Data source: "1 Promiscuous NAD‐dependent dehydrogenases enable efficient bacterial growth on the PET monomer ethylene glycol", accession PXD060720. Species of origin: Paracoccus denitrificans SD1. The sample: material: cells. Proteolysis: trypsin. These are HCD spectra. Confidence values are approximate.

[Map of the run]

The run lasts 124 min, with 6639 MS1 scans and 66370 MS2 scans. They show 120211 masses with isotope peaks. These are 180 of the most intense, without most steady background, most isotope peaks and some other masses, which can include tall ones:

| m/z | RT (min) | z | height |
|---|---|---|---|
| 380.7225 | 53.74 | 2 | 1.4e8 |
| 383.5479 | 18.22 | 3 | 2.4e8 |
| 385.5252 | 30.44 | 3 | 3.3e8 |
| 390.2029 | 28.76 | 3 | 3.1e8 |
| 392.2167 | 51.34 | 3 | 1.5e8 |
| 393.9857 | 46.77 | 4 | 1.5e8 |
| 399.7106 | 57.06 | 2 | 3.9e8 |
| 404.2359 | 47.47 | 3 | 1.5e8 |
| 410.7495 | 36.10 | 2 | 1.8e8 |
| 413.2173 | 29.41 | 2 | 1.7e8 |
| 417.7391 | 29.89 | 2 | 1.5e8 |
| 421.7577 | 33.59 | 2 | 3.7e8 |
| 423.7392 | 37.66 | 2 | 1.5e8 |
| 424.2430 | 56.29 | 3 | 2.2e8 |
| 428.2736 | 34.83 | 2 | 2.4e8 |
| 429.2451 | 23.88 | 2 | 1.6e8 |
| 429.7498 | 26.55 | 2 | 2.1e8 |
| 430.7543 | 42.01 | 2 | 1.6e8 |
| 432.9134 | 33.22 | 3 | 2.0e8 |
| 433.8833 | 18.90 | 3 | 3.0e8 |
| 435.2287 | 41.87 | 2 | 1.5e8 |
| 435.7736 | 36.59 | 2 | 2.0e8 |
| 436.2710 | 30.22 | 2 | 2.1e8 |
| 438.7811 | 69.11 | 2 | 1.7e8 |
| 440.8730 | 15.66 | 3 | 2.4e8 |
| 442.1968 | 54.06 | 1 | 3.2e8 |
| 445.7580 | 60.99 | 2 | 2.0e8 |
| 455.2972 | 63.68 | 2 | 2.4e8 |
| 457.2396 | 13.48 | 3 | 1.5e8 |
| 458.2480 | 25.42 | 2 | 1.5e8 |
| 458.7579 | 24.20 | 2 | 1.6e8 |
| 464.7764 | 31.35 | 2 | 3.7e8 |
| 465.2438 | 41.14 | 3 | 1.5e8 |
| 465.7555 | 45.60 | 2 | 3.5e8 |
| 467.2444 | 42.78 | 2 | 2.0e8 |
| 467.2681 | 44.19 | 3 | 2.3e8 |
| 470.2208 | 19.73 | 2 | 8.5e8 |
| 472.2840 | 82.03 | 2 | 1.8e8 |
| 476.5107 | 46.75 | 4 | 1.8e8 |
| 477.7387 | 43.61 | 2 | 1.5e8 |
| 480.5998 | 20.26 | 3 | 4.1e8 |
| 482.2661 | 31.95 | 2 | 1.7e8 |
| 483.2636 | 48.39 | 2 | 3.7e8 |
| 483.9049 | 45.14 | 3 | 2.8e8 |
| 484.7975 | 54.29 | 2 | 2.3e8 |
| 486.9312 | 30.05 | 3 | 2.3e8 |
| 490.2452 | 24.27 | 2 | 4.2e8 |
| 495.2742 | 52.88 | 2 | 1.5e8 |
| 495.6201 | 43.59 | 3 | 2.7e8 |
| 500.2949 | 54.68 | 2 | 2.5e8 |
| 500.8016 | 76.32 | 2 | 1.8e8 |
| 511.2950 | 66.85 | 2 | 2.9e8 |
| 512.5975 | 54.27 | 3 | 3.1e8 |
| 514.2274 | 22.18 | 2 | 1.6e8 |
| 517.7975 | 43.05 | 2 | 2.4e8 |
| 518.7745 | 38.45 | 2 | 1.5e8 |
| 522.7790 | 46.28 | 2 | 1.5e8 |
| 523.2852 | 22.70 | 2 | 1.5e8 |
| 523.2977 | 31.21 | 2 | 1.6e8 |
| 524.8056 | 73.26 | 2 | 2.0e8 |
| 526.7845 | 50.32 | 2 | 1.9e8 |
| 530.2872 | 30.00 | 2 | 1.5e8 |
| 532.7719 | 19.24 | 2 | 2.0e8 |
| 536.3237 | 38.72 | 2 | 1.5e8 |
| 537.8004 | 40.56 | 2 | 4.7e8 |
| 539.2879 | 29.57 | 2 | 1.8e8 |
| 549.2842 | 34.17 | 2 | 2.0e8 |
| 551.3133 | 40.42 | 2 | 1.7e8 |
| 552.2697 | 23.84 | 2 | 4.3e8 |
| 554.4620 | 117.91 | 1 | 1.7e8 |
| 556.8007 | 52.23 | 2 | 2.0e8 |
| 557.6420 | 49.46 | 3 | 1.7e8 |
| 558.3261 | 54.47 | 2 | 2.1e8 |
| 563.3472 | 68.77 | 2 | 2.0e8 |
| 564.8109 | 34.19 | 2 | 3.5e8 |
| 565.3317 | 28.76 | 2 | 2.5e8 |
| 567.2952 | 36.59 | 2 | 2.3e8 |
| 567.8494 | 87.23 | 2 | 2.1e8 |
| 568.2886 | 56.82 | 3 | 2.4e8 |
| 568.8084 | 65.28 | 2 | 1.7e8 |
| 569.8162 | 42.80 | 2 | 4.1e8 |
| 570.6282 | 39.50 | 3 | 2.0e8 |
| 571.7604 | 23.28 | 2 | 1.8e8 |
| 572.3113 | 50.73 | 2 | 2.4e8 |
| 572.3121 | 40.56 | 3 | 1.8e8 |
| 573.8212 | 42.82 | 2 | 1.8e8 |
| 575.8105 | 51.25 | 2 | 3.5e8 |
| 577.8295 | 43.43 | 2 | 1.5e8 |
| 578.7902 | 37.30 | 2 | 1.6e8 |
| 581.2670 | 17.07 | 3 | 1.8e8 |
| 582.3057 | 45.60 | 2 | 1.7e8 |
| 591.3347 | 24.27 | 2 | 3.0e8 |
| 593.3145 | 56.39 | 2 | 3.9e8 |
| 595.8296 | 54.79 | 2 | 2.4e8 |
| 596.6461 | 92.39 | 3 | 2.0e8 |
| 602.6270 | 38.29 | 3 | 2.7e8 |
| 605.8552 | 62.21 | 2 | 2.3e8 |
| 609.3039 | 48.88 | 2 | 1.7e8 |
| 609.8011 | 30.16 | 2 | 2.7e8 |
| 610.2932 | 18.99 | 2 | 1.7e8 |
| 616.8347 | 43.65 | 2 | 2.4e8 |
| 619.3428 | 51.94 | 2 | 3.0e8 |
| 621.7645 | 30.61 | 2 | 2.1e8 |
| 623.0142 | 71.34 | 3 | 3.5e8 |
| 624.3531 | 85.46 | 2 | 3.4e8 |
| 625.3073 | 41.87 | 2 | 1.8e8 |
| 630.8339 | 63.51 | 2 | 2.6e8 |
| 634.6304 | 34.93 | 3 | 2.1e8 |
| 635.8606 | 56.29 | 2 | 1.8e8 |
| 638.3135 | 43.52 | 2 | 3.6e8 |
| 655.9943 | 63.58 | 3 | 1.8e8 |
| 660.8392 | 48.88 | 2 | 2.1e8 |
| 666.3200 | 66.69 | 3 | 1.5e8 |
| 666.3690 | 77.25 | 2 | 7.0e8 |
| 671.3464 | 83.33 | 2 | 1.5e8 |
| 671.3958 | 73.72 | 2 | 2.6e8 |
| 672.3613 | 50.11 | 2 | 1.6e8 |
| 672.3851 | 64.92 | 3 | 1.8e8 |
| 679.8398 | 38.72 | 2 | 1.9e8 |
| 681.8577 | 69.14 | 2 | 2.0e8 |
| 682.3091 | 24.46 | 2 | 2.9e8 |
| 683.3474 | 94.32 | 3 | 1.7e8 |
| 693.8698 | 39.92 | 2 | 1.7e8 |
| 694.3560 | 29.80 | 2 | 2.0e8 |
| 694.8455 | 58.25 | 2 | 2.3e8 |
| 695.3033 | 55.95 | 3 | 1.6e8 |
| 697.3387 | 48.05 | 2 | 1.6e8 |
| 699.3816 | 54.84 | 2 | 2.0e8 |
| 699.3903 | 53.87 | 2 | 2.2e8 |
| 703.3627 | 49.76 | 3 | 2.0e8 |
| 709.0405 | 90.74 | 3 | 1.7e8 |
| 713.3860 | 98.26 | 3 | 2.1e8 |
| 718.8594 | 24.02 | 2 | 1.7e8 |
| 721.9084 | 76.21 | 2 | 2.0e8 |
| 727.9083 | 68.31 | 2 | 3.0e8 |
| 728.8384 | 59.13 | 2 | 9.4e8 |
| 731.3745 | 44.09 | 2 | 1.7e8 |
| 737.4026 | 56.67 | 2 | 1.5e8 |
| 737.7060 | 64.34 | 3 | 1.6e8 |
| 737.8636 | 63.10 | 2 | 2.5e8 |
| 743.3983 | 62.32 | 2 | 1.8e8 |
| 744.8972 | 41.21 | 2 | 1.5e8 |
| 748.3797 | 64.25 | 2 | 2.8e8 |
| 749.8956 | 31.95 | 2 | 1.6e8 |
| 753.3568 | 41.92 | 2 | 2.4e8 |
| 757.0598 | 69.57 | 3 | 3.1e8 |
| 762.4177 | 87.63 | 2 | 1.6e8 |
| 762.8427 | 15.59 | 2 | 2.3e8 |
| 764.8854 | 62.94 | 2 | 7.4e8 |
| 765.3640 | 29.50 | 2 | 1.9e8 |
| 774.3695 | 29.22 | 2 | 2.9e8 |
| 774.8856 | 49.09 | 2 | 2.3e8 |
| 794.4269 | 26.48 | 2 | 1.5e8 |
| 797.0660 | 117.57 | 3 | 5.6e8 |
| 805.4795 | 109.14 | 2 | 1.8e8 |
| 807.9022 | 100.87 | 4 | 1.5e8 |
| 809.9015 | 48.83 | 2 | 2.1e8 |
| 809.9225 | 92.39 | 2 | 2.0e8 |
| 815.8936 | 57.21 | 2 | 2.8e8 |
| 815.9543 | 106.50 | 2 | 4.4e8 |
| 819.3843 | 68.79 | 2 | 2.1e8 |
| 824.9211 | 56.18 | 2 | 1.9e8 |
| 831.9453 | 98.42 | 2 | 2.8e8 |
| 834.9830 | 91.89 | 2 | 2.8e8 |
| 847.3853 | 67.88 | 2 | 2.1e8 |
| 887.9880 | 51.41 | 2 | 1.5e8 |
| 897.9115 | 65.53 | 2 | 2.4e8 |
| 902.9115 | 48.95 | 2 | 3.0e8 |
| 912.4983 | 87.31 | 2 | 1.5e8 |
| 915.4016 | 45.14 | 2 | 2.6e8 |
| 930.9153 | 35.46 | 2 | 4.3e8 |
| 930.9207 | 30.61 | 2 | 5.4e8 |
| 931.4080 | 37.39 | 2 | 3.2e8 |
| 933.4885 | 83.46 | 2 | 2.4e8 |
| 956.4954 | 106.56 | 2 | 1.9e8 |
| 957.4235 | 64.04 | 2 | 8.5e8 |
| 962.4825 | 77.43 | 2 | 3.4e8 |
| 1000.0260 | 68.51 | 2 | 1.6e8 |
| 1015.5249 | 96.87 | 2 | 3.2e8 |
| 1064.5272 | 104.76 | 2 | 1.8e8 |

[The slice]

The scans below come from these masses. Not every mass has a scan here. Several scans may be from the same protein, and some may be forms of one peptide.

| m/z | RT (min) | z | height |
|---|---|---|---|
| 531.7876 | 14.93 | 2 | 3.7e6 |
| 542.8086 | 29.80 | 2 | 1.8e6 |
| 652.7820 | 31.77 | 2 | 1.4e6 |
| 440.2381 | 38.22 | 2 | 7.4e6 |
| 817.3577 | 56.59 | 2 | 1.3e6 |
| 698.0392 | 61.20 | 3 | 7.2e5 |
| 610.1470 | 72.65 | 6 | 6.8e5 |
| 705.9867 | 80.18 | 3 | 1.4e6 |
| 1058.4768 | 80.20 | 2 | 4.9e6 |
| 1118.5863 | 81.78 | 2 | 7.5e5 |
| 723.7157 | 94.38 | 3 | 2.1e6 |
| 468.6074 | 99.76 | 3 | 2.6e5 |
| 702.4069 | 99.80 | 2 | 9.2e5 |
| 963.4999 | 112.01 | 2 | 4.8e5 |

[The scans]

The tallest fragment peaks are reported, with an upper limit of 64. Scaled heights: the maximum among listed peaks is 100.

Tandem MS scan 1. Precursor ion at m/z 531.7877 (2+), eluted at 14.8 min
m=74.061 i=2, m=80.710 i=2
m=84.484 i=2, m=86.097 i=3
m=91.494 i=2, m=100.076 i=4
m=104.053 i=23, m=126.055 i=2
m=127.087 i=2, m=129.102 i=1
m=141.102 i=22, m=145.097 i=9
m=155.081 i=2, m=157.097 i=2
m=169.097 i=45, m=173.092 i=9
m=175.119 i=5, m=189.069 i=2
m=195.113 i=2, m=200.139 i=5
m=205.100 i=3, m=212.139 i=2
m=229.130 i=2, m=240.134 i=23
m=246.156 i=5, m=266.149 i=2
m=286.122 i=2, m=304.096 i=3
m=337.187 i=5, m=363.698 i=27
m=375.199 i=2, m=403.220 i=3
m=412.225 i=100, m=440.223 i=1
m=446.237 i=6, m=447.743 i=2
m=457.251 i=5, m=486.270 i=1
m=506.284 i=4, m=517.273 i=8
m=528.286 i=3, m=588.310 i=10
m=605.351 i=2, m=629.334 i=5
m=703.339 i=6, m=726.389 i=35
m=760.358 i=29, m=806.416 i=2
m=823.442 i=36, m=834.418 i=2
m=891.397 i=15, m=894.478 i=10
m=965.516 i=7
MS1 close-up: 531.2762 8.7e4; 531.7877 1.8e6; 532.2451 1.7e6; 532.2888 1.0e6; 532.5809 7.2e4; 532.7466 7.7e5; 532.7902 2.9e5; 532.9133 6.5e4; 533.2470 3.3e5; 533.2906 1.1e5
Assignment: PAAPPTAPNAR
Estimated confidence: 90%
Source protein: DUF4177 domain-containing protein (Pden_1927, A1B3C7)
Ions assigned: y(8)^2 = 412.23, b(2) = 169.10, y(8) = 823.44, y(7) = 726.39, y(7)^2 = 363.70, b(3) = 240.13, a(2) = 141.10, y(9) = 894.48, b(7)-H2O = 588.31, b(6)-H2O = 517.27, y(10) = 965.52, y(1) = 175.12, y(4) = 457.25, y(6) = 629.33, b(4) = 337.19, y(2) = 246.16, y(5) = 528.29, y(8)-H2O^2 = 403.22, a(3) = 212.14, y(9)^2 = 447.74, y(2)-NH3 = 229.13, y(8)-NH3 = 806.42, internal PP = 195.11, imm(T) = 74.06, internal APP = 266.15, y(4)-NH3 = 440.22
Likely co-fragmented peptide: ATMGDAAAEAR (2+, m/z 532.24): b(2) = 173.09, y(3) = 375.20, y(4) = 446.24, y(7) = 703.34, y(8) = 760.36, y(9) = 891.40

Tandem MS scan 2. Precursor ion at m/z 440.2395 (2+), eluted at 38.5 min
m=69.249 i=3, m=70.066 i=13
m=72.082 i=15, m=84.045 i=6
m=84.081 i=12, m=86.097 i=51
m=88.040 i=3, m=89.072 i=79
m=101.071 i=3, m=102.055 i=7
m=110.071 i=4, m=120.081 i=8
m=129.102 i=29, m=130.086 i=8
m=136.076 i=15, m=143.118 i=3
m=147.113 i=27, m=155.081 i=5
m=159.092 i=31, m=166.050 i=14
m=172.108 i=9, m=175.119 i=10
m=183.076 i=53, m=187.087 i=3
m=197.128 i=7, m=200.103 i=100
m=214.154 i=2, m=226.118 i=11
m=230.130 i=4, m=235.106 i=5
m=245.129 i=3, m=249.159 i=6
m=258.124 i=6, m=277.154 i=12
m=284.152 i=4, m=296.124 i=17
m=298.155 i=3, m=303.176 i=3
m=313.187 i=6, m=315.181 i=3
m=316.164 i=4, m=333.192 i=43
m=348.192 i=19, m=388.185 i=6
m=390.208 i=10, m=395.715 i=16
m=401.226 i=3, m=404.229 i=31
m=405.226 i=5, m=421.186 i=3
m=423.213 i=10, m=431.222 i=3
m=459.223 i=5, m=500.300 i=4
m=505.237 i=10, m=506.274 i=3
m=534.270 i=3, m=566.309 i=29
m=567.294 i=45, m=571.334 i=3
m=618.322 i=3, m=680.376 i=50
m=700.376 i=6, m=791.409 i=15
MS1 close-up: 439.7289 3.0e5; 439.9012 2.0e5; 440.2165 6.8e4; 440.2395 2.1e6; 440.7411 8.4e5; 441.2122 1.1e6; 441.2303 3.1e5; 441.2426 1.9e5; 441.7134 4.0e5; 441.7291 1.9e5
Assignment: AQIYAWK
Estimated confidence: 99%
Source protein: Ribonucleoside-diphosphate reductase (Pden_4377, A1BA97)
Ions assigned: b(2) = 200.10, b(2)-NH3 = 183.08, imm(L/I) = 86.10, y(5) = 680.38, y(4) = 567.29, y(2) = 333.19, y(3) = 404.23, imm(W) = 159.09, y(1)-H2O = 129.10, y(1) = 147.11, internal IYA = 348.19, y(6)-NH3 = 791.41, imm(Y) = 136.08, internal IY = 277.15, imm(K-NH3) = 84.08, a(2) = 172.11, y(1)-NH3 = 130.09, internal AW = 258.12, imm(Q-NH3) = 84.05, internal IY-CO = 249.16, b(3) = 313.19, b(4)-NH3 = 459.22, internal YA = 235.11, internal AW-CO = 230.13, y(2)-NH3 = 316.16, y(4)^2 = 284.15, internal IYAW = 534.27, y(2)-H2O = 315.18, internal YAW = 421.19, imm(Q) = 101.07
Likely co-fragmented peptide: RPFVAELDSGAR (3+, m/z 439.90): y(1) = 175.12, y(3) = 303.18, y(4) = 390.21, b(4) = 500.30, y(5) = 505.24, b(5) = 571.33, y(6) = 618.32, b(6) = 700.38

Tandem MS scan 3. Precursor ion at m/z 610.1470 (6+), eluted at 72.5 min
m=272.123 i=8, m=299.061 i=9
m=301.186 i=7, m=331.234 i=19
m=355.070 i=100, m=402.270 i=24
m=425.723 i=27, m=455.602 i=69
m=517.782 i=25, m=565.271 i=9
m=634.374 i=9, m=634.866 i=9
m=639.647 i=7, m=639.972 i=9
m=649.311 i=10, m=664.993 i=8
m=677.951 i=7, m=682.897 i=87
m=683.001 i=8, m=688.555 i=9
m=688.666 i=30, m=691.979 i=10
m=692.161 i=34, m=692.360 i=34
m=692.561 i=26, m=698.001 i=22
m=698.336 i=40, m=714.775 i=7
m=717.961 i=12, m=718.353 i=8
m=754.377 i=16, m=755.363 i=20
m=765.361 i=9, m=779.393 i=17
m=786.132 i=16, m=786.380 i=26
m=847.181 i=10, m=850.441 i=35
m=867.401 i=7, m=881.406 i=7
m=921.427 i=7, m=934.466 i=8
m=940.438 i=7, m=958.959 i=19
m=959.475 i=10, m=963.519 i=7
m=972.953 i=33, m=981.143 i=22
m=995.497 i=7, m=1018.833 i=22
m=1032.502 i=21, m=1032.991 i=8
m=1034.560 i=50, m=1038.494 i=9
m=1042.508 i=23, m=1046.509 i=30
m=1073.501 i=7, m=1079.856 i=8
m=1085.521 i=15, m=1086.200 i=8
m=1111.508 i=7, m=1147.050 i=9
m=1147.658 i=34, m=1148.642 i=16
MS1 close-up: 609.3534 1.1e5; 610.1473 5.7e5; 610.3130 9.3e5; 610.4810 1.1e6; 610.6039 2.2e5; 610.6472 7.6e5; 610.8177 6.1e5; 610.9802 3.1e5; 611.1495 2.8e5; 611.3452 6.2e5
Assignment: unidentified

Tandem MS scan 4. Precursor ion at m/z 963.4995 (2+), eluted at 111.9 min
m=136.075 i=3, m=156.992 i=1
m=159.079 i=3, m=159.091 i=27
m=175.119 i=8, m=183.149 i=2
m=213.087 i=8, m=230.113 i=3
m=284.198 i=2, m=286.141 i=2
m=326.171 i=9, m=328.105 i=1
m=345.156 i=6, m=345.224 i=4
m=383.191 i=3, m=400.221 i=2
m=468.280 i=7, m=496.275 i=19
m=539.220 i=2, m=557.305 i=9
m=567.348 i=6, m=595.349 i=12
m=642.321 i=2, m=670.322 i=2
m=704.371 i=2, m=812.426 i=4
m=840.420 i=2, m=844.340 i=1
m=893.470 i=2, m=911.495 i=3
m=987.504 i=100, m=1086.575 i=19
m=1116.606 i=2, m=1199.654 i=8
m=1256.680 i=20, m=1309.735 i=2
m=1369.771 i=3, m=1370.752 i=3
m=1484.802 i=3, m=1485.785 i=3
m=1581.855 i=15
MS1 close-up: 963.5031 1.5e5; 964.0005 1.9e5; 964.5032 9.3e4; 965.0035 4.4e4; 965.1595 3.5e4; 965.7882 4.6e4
Assignment: TGWPDLGLVPWFPDAVR
Estimated confidence: 99%
Source protein: Cobyric acid synthase (cobQ, A1B8D6)
Ions assigned: y(8) = 987.50, imm(W) = 159.09, y(11) = 1256.68, internal PDLGL = 496.28, y(9) = 1086.58, y(14) = 1581.86, internal PDLGLV = 595.35, y(5) = 557.31, internal PDL = 326.17, y(1) = 175.12, internal PD = 213.09, y(10) = 1199.65, b(3) = 345.16, y(3) = 345.22, a(8) = 812.43, y(13) = 1484.80, y(12) = 1369.77, internal PDLG = 383.19, b(2) = 159.08, b(6) = 670.32, y(6) = 704.37, a(6) = 642.32, internal LGL = 284.20, b(8) = 840.42, b(5)-H2O = 539.22, internal DLG = 286.14

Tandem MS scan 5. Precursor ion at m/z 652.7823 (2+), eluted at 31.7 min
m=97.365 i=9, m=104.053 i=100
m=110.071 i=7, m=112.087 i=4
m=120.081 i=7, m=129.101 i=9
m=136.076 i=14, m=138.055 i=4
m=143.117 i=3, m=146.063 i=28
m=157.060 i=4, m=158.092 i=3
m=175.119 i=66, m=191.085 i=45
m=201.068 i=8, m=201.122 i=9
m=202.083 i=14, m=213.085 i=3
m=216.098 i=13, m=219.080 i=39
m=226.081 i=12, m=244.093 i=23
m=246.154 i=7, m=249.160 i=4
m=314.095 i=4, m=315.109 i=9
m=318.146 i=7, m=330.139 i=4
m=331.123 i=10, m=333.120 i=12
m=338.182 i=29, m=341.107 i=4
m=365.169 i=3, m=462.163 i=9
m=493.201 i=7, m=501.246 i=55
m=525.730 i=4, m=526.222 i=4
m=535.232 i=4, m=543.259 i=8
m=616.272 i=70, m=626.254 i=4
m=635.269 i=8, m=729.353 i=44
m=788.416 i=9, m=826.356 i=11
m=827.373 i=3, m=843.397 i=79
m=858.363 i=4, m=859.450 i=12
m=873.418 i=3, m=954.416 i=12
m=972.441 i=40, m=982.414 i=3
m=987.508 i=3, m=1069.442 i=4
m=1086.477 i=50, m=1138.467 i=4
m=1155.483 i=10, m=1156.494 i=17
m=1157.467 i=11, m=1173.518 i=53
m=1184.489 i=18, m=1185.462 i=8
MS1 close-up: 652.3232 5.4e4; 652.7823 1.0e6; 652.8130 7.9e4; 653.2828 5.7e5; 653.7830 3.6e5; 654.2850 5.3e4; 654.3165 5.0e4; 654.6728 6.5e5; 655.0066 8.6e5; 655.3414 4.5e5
Assignment: MSNENLDYYR
Estimated confidence: 99%
Source protein: Ribonucleoside-diphosphate reductase (Pden_4377, A1BA97)
Ions assigned: imm(M) = 104.05, y(6) = 843.40, y(4) = 616.27, y(1) = 175.12, y(3) = 501.25, y(9) = 1173.52, y(8) = 1086.48, a(2) = 191.09, y(5) = 729.35, y(7) = 972.44, b(2) = 219.08, y(2) = 338.18, internal NE = 244.09, y(9)-NH3 = 1156.49, imm(Y) = 136.08, internal SN = 202.08, internal NE-CO = 216.10, internal NE-H2O = 226.08, b(3) = 333.12, internal SNE = 331.12, b(3)-H2O = 315.11, b(4) = 462.16, b(2)-H2O = 201.07, imm(R-NH3) = 112.09, y(8)-NH3^2 = 535.23, y(1)-NH3 = 158.09

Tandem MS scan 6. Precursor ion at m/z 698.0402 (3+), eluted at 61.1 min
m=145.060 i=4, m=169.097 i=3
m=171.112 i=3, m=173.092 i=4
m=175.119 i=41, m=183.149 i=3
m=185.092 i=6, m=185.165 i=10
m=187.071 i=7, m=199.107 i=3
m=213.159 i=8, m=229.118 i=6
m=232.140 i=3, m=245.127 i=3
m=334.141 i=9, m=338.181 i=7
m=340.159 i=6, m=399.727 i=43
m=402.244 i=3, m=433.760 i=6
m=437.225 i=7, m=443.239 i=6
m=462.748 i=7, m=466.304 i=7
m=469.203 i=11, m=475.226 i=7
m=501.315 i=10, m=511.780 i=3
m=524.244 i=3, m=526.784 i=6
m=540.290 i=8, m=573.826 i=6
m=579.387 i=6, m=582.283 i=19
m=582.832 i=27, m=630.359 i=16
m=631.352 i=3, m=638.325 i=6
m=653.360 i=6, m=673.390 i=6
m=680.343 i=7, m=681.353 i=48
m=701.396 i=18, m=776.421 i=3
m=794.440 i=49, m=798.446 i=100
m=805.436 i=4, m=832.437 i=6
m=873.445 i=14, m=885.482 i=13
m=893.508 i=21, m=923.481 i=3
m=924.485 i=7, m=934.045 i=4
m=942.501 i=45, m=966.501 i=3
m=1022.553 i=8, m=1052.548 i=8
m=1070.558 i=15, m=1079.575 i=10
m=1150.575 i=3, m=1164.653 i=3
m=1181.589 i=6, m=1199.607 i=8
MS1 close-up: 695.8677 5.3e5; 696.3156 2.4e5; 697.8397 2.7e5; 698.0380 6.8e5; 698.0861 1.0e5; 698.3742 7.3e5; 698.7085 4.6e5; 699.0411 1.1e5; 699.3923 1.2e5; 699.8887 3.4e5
Assignment: TTHELVLVEGAGSPAEVNLR
Estimated confidence: 99%
Source protein: Cobyric acid synthase (cobQ, A1B8D6)
Ions assigned: y(7) = 798.45, b(7) = 794.44, b(6) = 681.35, y(9) = 942.50, y(7)^2 = 399.73, y(1) = 175.12, b(8) = 893.51, b(5) = 582.28, y(6) = 701.40, y(5) = 630.36, y(11) = 1070.56, y(8) = 885.48, b(4) = 469.20, y(4) = 501.32, b(10) = 1079.58, internal LV-CO = 185.17, y(12) = 1199.61, internal LV = 213.16, b(9) = 1022.55, y(11)-H2O = 1052.55, b(10)^2 = 540.29, y(9)-H2O = 924.49, internal EG = 187.07, y(9)-H2O^2 = 462.75, y(12)-H2O = 1181.59, b(2)-H2O = 185.09, internal VE = 229.12, a(6) = 653.36, y(8)^2 = 443.24, b(3) = 340.16, y(11)-H2O^2 = 526.78, internal GS = 145.06, b(9)^2 = 511.78, internal PA = 169.10, y(3) = 402.24, b(7)-H2O = 776.42

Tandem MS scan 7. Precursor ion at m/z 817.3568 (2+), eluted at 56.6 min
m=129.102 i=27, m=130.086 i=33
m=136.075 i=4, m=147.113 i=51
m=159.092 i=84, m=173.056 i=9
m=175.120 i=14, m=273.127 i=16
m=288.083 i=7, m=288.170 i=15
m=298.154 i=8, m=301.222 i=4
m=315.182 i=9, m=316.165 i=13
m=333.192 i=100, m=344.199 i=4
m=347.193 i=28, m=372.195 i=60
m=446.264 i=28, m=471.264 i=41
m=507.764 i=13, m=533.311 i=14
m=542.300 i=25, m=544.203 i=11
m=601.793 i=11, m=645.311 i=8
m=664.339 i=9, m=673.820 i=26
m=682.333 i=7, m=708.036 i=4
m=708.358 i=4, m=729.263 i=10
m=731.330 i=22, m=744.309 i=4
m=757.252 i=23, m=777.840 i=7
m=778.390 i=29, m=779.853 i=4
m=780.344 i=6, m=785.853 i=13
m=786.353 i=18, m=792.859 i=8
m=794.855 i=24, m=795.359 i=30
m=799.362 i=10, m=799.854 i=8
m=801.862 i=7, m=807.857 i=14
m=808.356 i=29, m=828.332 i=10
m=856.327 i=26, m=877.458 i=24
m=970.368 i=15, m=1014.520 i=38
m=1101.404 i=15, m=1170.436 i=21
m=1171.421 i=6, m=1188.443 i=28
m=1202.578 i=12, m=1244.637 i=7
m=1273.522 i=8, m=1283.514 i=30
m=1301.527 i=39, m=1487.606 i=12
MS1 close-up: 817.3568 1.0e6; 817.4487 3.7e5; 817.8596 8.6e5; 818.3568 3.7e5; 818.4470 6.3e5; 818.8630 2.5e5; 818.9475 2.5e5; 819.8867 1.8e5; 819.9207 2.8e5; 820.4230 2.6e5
Assignment: unassigned

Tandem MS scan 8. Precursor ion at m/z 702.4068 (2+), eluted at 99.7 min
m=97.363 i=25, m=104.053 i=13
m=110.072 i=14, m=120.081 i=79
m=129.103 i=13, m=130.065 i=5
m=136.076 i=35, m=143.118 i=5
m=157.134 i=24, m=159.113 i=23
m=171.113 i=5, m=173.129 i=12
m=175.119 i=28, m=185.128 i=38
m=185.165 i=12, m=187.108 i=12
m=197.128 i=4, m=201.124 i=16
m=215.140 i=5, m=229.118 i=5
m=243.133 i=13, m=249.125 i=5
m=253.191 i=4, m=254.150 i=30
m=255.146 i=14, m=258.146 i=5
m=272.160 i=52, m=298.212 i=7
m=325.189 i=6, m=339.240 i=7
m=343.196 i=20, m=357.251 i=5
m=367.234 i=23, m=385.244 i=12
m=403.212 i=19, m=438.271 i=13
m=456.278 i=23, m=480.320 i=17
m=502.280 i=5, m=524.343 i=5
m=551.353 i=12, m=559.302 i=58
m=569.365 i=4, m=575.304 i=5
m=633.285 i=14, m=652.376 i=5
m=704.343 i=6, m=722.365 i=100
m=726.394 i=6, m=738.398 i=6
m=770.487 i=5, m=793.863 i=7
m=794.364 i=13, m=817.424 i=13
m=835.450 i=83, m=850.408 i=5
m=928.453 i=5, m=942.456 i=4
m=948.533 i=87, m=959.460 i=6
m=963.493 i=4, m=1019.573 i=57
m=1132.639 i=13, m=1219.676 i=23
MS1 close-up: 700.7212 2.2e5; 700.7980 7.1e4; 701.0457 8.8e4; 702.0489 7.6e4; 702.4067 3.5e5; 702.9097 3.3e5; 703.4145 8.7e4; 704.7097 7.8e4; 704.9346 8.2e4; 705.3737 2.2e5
Assignment: LASLALLYGVMPR
Estimated confidence: 99%
Source protein: Putative restriction endonuclease (Pden_1523, A1B279)
Ions assigned: y(6) = 722.37, y(8) = 948.53, y(7) = 835.45, y(5) = 559.30, y(9) = 1019.57, b(3) = 272.16, b(2) = 185.13, imm(Y) = 136.08, b(3)-H2O = 254.15, y(1) = 175.12, a(2) = 157.13, y(11) = 1219.68, b(4)-H2O = 367.23, b(5) = 456.28, internal ASLA = 343.20, y(3) = 403.21, internal SL = 201.12, y(2)-NH3 = 255.15, b(11) = 1132.64, imm(M) = 104.05, b(5)-H2O = 438.27, b(6)-H2O = 551.35, b(4) = 385.24, internal SL-CO = 173.13, internal LAL = 298.21, y(4) = 502.28, a(4) = 357.25, b(6) = 569.37

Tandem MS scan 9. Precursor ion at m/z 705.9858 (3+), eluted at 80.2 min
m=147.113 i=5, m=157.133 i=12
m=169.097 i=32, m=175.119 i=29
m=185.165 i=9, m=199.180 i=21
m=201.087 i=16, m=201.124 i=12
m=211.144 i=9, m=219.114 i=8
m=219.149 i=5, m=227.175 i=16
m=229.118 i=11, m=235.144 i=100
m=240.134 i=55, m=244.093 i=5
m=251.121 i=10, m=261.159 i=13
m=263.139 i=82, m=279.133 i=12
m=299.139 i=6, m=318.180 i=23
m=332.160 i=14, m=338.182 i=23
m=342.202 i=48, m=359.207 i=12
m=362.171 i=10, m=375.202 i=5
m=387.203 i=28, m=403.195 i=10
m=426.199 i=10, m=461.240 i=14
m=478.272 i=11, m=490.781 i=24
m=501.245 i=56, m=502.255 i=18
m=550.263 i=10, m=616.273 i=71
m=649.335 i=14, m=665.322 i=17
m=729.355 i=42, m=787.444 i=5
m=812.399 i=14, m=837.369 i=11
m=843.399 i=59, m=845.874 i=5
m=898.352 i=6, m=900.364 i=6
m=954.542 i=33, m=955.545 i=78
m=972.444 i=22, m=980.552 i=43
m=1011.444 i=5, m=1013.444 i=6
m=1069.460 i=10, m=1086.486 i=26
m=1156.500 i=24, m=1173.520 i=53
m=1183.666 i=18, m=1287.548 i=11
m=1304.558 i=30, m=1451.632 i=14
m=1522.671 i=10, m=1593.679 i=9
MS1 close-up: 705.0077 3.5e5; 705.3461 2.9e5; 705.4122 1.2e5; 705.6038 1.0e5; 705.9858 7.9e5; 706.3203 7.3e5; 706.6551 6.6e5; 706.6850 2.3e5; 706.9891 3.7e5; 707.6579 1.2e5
Against scan 5, the neutral mass is about 811.39 Da heavier. Shared peaks include that scan's y(2), y(3), y(4), y(5), y(6), y(7), y(8) and y(9).
Assignment: VYYPAAFMSNENLDYYR
Estimated confidence: 99%
Source protein: Ribonucleoside-diphosphate reductase (Pden_4377, A1BA97)
Ions assigned: a(2) = 235.14, b(2) = 263.14, y(4) = 616.27, y(6) = 843.40, y(3) = 501.25, internal PAA = 240.13, y(9) = 1173.52, y(5) = 729.36, internal PA = 169.10, y(10) = 1304.56, y(1) = 175.12, internal PAAF = 387.20, y(8) = 1086.49, y(9)-NH3 = 1156.50, y(2) = 338.18, y(7) = 972.44, b(6) = 665.32, b(7) = 812.40, internal YPA = 332.16, y(11) = 1451.63, internal LD-CO = 201.12, y(14)-NH3^2 = 837.37, internal LD = 229.12, y(10)-NH3 = 1287.55, y(12) = 1522.67, internal YPAA = 403.20, b(3) = 426.20, y(8)-NH3 = 1069.46, y(13) = 1593.68, internal AF = 219.11, y(14)^2 = 845.87, internal NE = 244.09

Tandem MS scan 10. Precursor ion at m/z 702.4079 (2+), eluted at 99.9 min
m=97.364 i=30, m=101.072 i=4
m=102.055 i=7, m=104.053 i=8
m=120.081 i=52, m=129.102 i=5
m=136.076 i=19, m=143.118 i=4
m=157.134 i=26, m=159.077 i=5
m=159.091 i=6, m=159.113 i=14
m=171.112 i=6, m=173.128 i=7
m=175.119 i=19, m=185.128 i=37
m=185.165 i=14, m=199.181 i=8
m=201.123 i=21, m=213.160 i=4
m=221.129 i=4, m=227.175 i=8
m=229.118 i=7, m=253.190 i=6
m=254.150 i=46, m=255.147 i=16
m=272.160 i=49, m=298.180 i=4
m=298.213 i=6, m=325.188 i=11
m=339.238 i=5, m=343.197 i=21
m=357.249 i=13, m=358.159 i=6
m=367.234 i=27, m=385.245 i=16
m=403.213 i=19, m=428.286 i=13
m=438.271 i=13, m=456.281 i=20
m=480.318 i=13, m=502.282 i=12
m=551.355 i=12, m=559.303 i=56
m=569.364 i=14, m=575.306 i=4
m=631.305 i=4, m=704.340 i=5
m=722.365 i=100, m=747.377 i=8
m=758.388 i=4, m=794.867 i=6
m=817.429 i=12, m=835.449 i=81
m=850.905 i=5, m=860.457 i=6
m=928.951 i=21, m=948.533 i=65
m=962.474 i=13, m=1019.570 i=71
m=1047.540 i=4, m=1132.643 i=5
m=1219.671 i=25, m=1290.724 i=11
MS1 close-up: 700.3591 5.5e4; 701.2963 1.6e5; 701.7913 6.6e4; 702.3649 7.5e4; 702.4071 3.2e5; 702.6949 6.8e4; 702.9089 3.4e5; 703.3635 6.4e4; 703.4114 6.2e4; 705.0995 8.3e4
Same precursor as scan 8 and at about the same time. Recurring here: scan 8's y(1), y(3), y(4), y(5), y(6), y(7), y(8) and y(9).
Assignment: LASLALLYGVMPR
Estimated confidence: 99%
Source protein: Putative restriction endonuclease (Pden_1523, A1B279)
Ions assigned: y(6) = 722.37, y(7) = 835.45, y(9) = 1019.57, y(8) = 948.53, y(5) = 559.30, b(3) = 272.16, b(3)-H2O = 254.15, b(2) = 185.13, b(4)-H2O = 367.23, a(2) = 157.13, internal ASLA = 343.20, internal SL = 201.12, b(5) = 456.28, imm(Y) = 136.08, y(1) = 175.12, y(3) = 403.21, y(2)-NH3 = 255.15, b(4) = 385.25, b(6) = 569.36, a(5) = 428.29, b(5)-H2O = 438.27, a(4) = 357.25, b(6)-H2O = 551.36, y(4) = 502.28, y(12) = 1290.72, imm(M) = 104.05, internal LL = 227.18, internal LL-CO = 199.18, internal SL-CO = 173.13, internal LAL = 298.21, b(11) = 1132.64, internal AS = 159.08

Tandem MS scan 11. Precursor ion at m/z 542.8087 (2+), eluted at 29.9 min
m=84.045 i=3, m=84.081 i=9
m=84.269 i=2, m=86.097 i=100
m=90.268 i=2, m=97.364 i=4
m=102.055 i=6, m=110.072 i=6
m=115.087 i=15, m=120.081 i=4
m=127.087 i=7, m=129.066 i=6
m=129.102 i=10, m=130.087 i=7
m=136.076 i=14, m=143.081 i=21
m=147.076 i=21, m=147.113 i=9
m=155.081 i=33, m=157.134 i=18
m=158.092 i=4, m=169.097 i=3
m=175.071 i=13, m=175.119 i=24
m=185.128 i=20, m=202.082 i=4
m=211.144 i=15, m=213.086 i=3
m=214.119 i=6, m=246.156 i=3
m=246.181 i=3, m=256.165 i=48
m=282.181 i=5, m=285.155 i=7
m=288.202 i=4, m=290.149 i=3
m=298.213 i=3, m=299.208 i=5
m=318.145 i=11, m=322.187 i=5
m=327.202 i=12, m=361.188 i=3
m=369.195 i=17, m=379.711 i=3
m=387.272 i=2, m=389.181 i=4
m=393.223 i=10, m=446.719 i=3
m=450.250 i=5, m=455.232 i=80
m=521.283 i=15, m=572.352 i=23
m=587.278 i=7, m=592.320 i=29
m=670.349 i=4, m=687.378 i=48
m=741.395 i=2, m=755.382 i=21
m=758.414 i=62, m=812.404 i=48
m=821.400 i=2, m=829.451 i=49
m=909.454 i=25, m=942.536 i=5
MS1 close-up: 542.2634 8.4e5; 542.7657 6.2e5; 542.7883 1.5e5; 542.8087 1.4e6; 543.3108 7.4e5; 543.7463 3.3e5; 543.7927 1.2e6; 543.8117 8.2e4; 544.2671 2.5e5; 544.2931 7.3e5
Assignment: GGAVIEAAAGIR
Estimated confidence: 40%
Source protein: P-type Zn(2+) transporter (Pden_2344, A1B4J1), if the peptide is right
Ions assigned: imm(L/I) = 86.10, y(7) = 687.38, y(1) = 175.12, b(4) = 285.16, imm(E) = 102.06, y(2) = 288.20, y(7)-NH3 = 670.35, a(3) = 158.09, imm(E-H2O) = 84.05
Likely co-fragmented peptide: SSPGYAQAFR (2+, m/z 542.26): b(2) = 175.07, y(2) = 322.19, y(3) = 393.22, y(4) = 521.28, y(5) = 592.32, y(6) = 755.38, y(7) = 812.40, y(8) = 909.45

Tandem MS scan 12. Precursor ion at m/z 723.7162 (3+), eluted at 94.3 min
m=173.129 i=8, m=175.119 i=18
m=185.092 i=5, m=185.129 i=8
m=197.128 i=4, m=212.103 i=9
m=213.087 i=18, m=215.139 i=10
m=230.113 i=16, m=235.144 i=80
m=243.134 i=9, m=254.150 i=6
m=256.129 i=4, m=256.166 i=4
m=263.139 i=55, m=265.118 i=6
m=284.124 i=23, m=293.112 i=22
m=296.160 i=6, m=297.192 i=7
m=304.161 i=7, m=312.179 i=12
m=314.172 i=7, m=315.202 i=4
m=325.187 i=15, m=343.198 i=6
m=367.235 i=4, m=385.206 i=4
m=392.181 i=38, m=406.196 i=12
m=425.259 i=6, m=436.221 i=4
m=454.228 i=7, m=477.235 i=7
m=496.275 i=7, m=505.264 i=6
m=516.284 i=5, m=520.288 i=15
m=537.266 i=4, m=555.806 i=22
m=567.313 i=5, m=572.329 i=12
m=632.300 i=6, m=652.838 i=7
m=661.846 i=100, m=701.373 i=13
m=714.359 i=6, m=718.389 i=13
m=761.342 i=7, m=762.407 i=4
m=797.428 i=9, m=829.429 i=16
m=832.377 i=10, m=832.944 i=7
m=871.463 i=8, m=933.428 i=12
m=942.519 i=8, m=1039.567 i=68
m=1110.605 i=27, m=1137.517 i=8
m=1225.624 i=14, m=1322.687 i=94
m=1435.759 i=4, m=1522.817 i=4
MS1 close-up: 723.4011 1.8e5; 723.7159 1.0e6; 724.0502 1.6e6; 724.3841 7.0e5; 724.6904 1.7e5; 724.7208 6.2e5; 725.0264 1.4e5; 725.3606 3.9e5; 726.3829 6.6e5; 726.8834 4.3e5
Assignment: VYELAASLPDAPLQEFIHR
Estimated confidence: 99%
Source protein: Putative restriction endonuclease (Pden_1523, A1B279)
Ions assigned: y(11)^2 = 661.85, y(11) = 1322.69, a(2) = 235.14, y(8) = 1039.57, b(2) = 263.14, b(3) = 392.18, y(9) = 1110.61, internal PDA = 284.12, internal YE = 293.11, y(9)^2 = 555.81, y(1) = 175.12, internal PD = 213.09, internal AAS = 230.11, y(6) = 829.43, y(8)^2 = 520.29, y(10) = 1225.62, y(5) = 701.37, y(12)^2 = 718.39, internal YEL = 406.20, y(4) = 572.33, y(2) = 312.18, internal EL-CO = 215.14, y(14)^2 = 797.43, internal EL = 243.13, internal AAS-H2O = 212.10, y(7) = 942.52, internal LA = 185.13, internal ELA = 314.17, y(11)-H2O^2 = 652.84, y(15)^2 = 832.94, internal YELA = 477.24, internal ELA-H2O = 296.16, internal LAAS = 343.20, b(4) = 505.26, internal YE-CO = 265.12, y(3) = 425.26, internal PD-CO = 185.09, internal LAA = 256.17, internal ELAA = 385.21, y(12) = 1435.76

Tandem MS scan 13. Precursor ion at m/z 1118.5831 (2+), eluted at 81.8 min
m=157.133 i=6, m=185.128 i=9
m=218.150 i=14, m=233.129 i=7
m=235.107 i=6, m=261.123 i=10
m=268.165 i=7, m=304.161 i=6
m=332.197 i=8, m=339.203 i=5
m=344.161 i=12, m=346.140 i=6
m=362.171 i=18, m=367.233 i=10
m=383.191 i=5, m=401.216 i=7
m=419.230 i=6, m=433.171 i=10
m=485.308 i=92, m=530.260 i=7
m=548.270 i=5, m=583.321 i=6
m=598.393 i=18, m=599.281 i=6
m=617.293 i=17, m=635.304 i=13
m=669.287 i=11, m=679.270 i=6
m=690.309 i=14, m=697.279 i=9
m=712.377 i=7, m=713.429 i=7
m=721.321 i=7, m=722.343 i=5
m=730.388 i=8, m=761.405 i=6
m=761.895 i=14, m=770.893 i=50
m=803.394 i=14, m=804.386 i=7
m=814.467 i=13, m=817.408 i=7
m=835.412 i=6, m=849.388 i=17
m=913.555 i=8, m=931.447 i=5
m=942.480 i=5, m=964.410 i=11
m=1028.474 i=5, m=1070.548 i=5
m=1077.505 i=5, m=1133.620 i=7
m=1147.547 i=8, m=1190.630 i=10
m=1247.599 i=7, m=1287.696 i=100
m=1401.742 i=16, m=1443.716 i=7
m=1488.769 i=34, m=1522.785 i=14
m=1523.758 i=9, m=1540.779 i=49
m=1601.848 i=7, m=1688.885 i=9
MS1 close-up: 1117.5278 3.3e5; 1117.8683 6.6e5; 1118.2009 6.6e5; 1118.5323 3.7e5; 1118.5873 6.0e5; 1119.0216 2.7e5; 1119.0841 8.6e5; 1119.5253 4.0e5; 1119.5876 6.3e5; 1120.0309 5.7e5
Assignment: unknown

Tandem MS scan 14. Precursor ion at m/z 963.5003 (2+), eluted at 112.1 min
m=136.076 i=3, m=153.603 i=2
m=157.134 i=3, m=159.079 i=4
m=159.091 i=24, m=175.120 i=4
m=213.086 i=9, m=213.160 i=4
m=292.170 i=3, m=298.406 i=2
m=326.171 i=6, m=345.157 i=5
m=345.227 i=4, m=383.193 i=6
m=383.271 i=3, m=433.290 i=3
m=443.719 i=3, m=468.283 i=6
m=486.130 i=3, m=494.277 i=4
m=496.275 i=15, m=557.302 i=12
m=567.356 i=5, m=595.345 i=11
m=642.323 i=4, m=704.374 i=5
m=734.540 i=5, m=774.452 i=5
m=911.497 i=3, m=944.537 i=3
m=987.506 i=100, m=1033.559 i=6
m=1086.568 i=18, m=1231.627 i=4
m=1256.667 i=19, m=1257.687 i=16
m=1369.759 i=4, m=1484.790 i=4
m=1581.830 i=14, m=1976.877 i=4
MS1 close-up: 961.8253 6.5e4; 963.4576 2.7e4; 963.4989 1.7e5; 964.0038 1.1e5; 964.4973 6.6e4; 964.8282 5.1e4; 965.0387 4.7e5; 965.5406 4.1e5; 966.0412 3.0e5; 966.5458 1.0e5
Same precursor as scan 4 and at about the same time. The peaks in common include scan 4's y(5), y(6), y(8), y(9), y(11), y(12), y(13) and y(14).
Assignment: TGWPDLGLVPWFPDAVR
Estimated confidence: 99%
Source protein: Cobyric acid synthase (cobQ, A1B8D6)
Ions assigned: y(8) = 987.51, imm(W) = 159.09, y(11) = 1256.67, y(9) = 1086.57, internal PDLGL = 496.28, y(14) = 1581.83, y(5) = 557.30, internal PDLGLV = 595.35, internal PD = 213.09, internal PDL = 326.17, internal PDLG = 383.19, b(3) = 345.16, y(6) = 704.37, y(1) = 175.12, y(3) = 345.23, y(13) = 1484.79, y(12) = 1369.76, internal LV = 213.16, b(2) = 159.08

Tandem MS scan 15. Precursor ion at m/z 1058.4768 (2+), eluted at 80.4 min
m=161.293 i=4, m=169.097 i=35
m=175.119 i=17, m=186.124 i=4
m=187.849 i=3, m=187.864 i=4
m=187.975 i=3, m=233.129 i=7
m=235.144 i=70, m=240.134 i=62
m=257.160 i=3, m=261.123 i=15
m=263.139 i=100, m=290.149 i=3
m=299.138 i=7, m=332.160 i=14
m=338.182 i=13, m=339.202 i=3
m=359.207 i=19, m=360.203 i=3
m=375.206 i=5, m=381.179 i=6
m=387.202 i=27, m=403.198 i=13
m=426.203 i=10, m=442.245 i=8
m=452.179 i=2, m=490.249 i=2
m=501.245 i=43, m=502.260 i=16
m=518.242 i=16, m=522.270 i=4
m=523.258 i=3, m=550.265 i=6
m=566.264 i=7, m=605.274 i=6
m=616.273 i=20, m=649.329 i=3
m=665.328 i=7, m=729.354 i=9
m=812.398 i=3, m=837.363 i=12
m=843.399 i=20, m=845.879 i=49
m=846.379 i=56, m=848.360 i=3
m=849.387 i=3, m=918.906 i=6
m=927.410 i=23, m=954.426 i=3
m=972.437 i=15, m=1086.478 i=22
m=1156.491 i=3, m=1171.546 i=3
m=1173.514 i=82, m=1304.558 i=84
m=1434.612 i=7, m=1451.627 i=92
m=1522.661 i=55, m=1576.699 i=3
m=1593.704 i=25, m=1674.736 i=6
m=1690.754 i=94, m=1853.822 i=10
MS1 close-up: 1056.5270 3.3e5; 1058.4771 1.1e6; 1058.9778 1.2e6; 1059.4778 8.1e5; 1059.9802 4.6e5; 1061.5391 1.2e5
The same neutral mass as scan 9, in a different charge state and at about the same time. Recurring here: scan 9's y(7), y(8), y(9), y(10), y(11), y(12), y(13) and y(14)^2.
Assignment: VYYPAAFMSNENLDYYR
Estimated confidence: 99%
Source protein: Ribonucleoside-diphosphate reductase (Pden_4377, A1BA97)
Ions assigned: b(2) = 263.14, y(14) = 1690.75, y(11) = 1451.63, y(10) = 1304.56, y(9) = 1173.51, a(2) = 235.14, internal PAA = 240.13, y(14)^2 M+1 = 846.38, y(12) = 1522.66, y(14)^2 = 845.88, y(3) = 501.25, internal PA = 169.10, internal PAAF = 387.20, y(13) = 1593.70, y(15)^2 = 927.41, y(8) = 1086.48, y(6) = 843.40, y(4) = 616.27, y(1) = 175.12, internal PAAFM = 518.24, internal YP = 261.12, y(7) = 972.44, internal YPA = 332.16, internal YPAA = 403.20, y(2) = 338.18, y(14)-NH3^2 = 837.36, y(15) = 1853.82, b(3) = 426.20, y(5) = 729.35, b(6) = 665.33, internal YP-CO = 233.13, y(15)-NH3^2 = 918.91, internal PAAFMS = 605.27, y(9)-NH3 = 1156.49, b(7) = 812.40, b(4) = 523.26, y(7)-H2O = 954.43, internal AAF = 290.15

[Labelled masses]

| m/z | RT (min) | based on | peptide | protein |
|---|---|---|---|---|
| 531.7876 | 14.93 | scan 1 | PAAPPTAPNAR | DUF4177 domain-containing protein (A1B3C7) |
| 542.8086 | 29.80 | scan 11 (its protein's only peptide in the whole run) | GGAVIEAAAGIR (only a guess) | P-type Zn(2+) transporter (A1B4J1), if the peptide is right (rests on one peptide) |
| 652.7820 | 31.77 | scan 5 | MSNENLDYYR | Ribonucleoside-diphosphate reductase (A1BA97) |
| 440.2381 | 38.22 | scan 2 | AQIYAWK | Ribonucleoside-diphosphate reductase (A1BA97) |
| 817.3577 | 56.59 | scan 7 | unassigned | - |
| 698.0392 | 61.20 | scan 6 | TTHELVLVEGAGSPAEVNLR | cobQ |
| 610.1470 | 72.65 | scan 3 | unassigned | - |
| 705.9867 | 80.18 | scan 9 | VYYPAAFMSNENLDYYR | Ribonucleoside-diphosphate reductase (A1BA97) |
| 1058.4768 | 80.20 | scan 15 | VYYPAAFMSNENLDYYR | Ribonucleoside-diphosphate reductase (A1BA97) |
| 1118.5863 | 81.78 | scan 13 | unassigned | - |
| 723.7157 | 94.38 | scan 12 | VYELAASLPDAPLQEFIHR | Putative restriction endonuclease (A1B279) |
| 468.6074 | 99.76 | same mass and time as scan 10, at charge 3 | LASLALLYGVMPR | Putative restriction endonuclease (A1B279) |
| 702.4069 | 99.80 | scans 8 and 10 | LASLALLYGVMPR | Putative restriction endonuclease (A1B279) |
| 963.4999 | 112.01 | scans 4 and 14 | TGWPDLGLVPWFPDAVR | cobQ |

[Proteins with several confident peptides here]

- Scans 2, 5, 9 and 15: 3 peptides of Ribonucleoside-diphosphate reductase (Pden_4377, A1BA97). These scans cover residues 614-630 and 673-679 of its 708 residues.
- Scans 4, 6 and 14: 2 peptides of Cobyric acid synthase (cobQ, A1B8D6). These scans cover residues 123-142 and 215-231 of its 477 residues.
- Scans 8, 10 and 12: 2 peptides of Putative restriction endonuclease (Pden_1523, A1B279). These scans cover residues 85-116 of its 258 residues.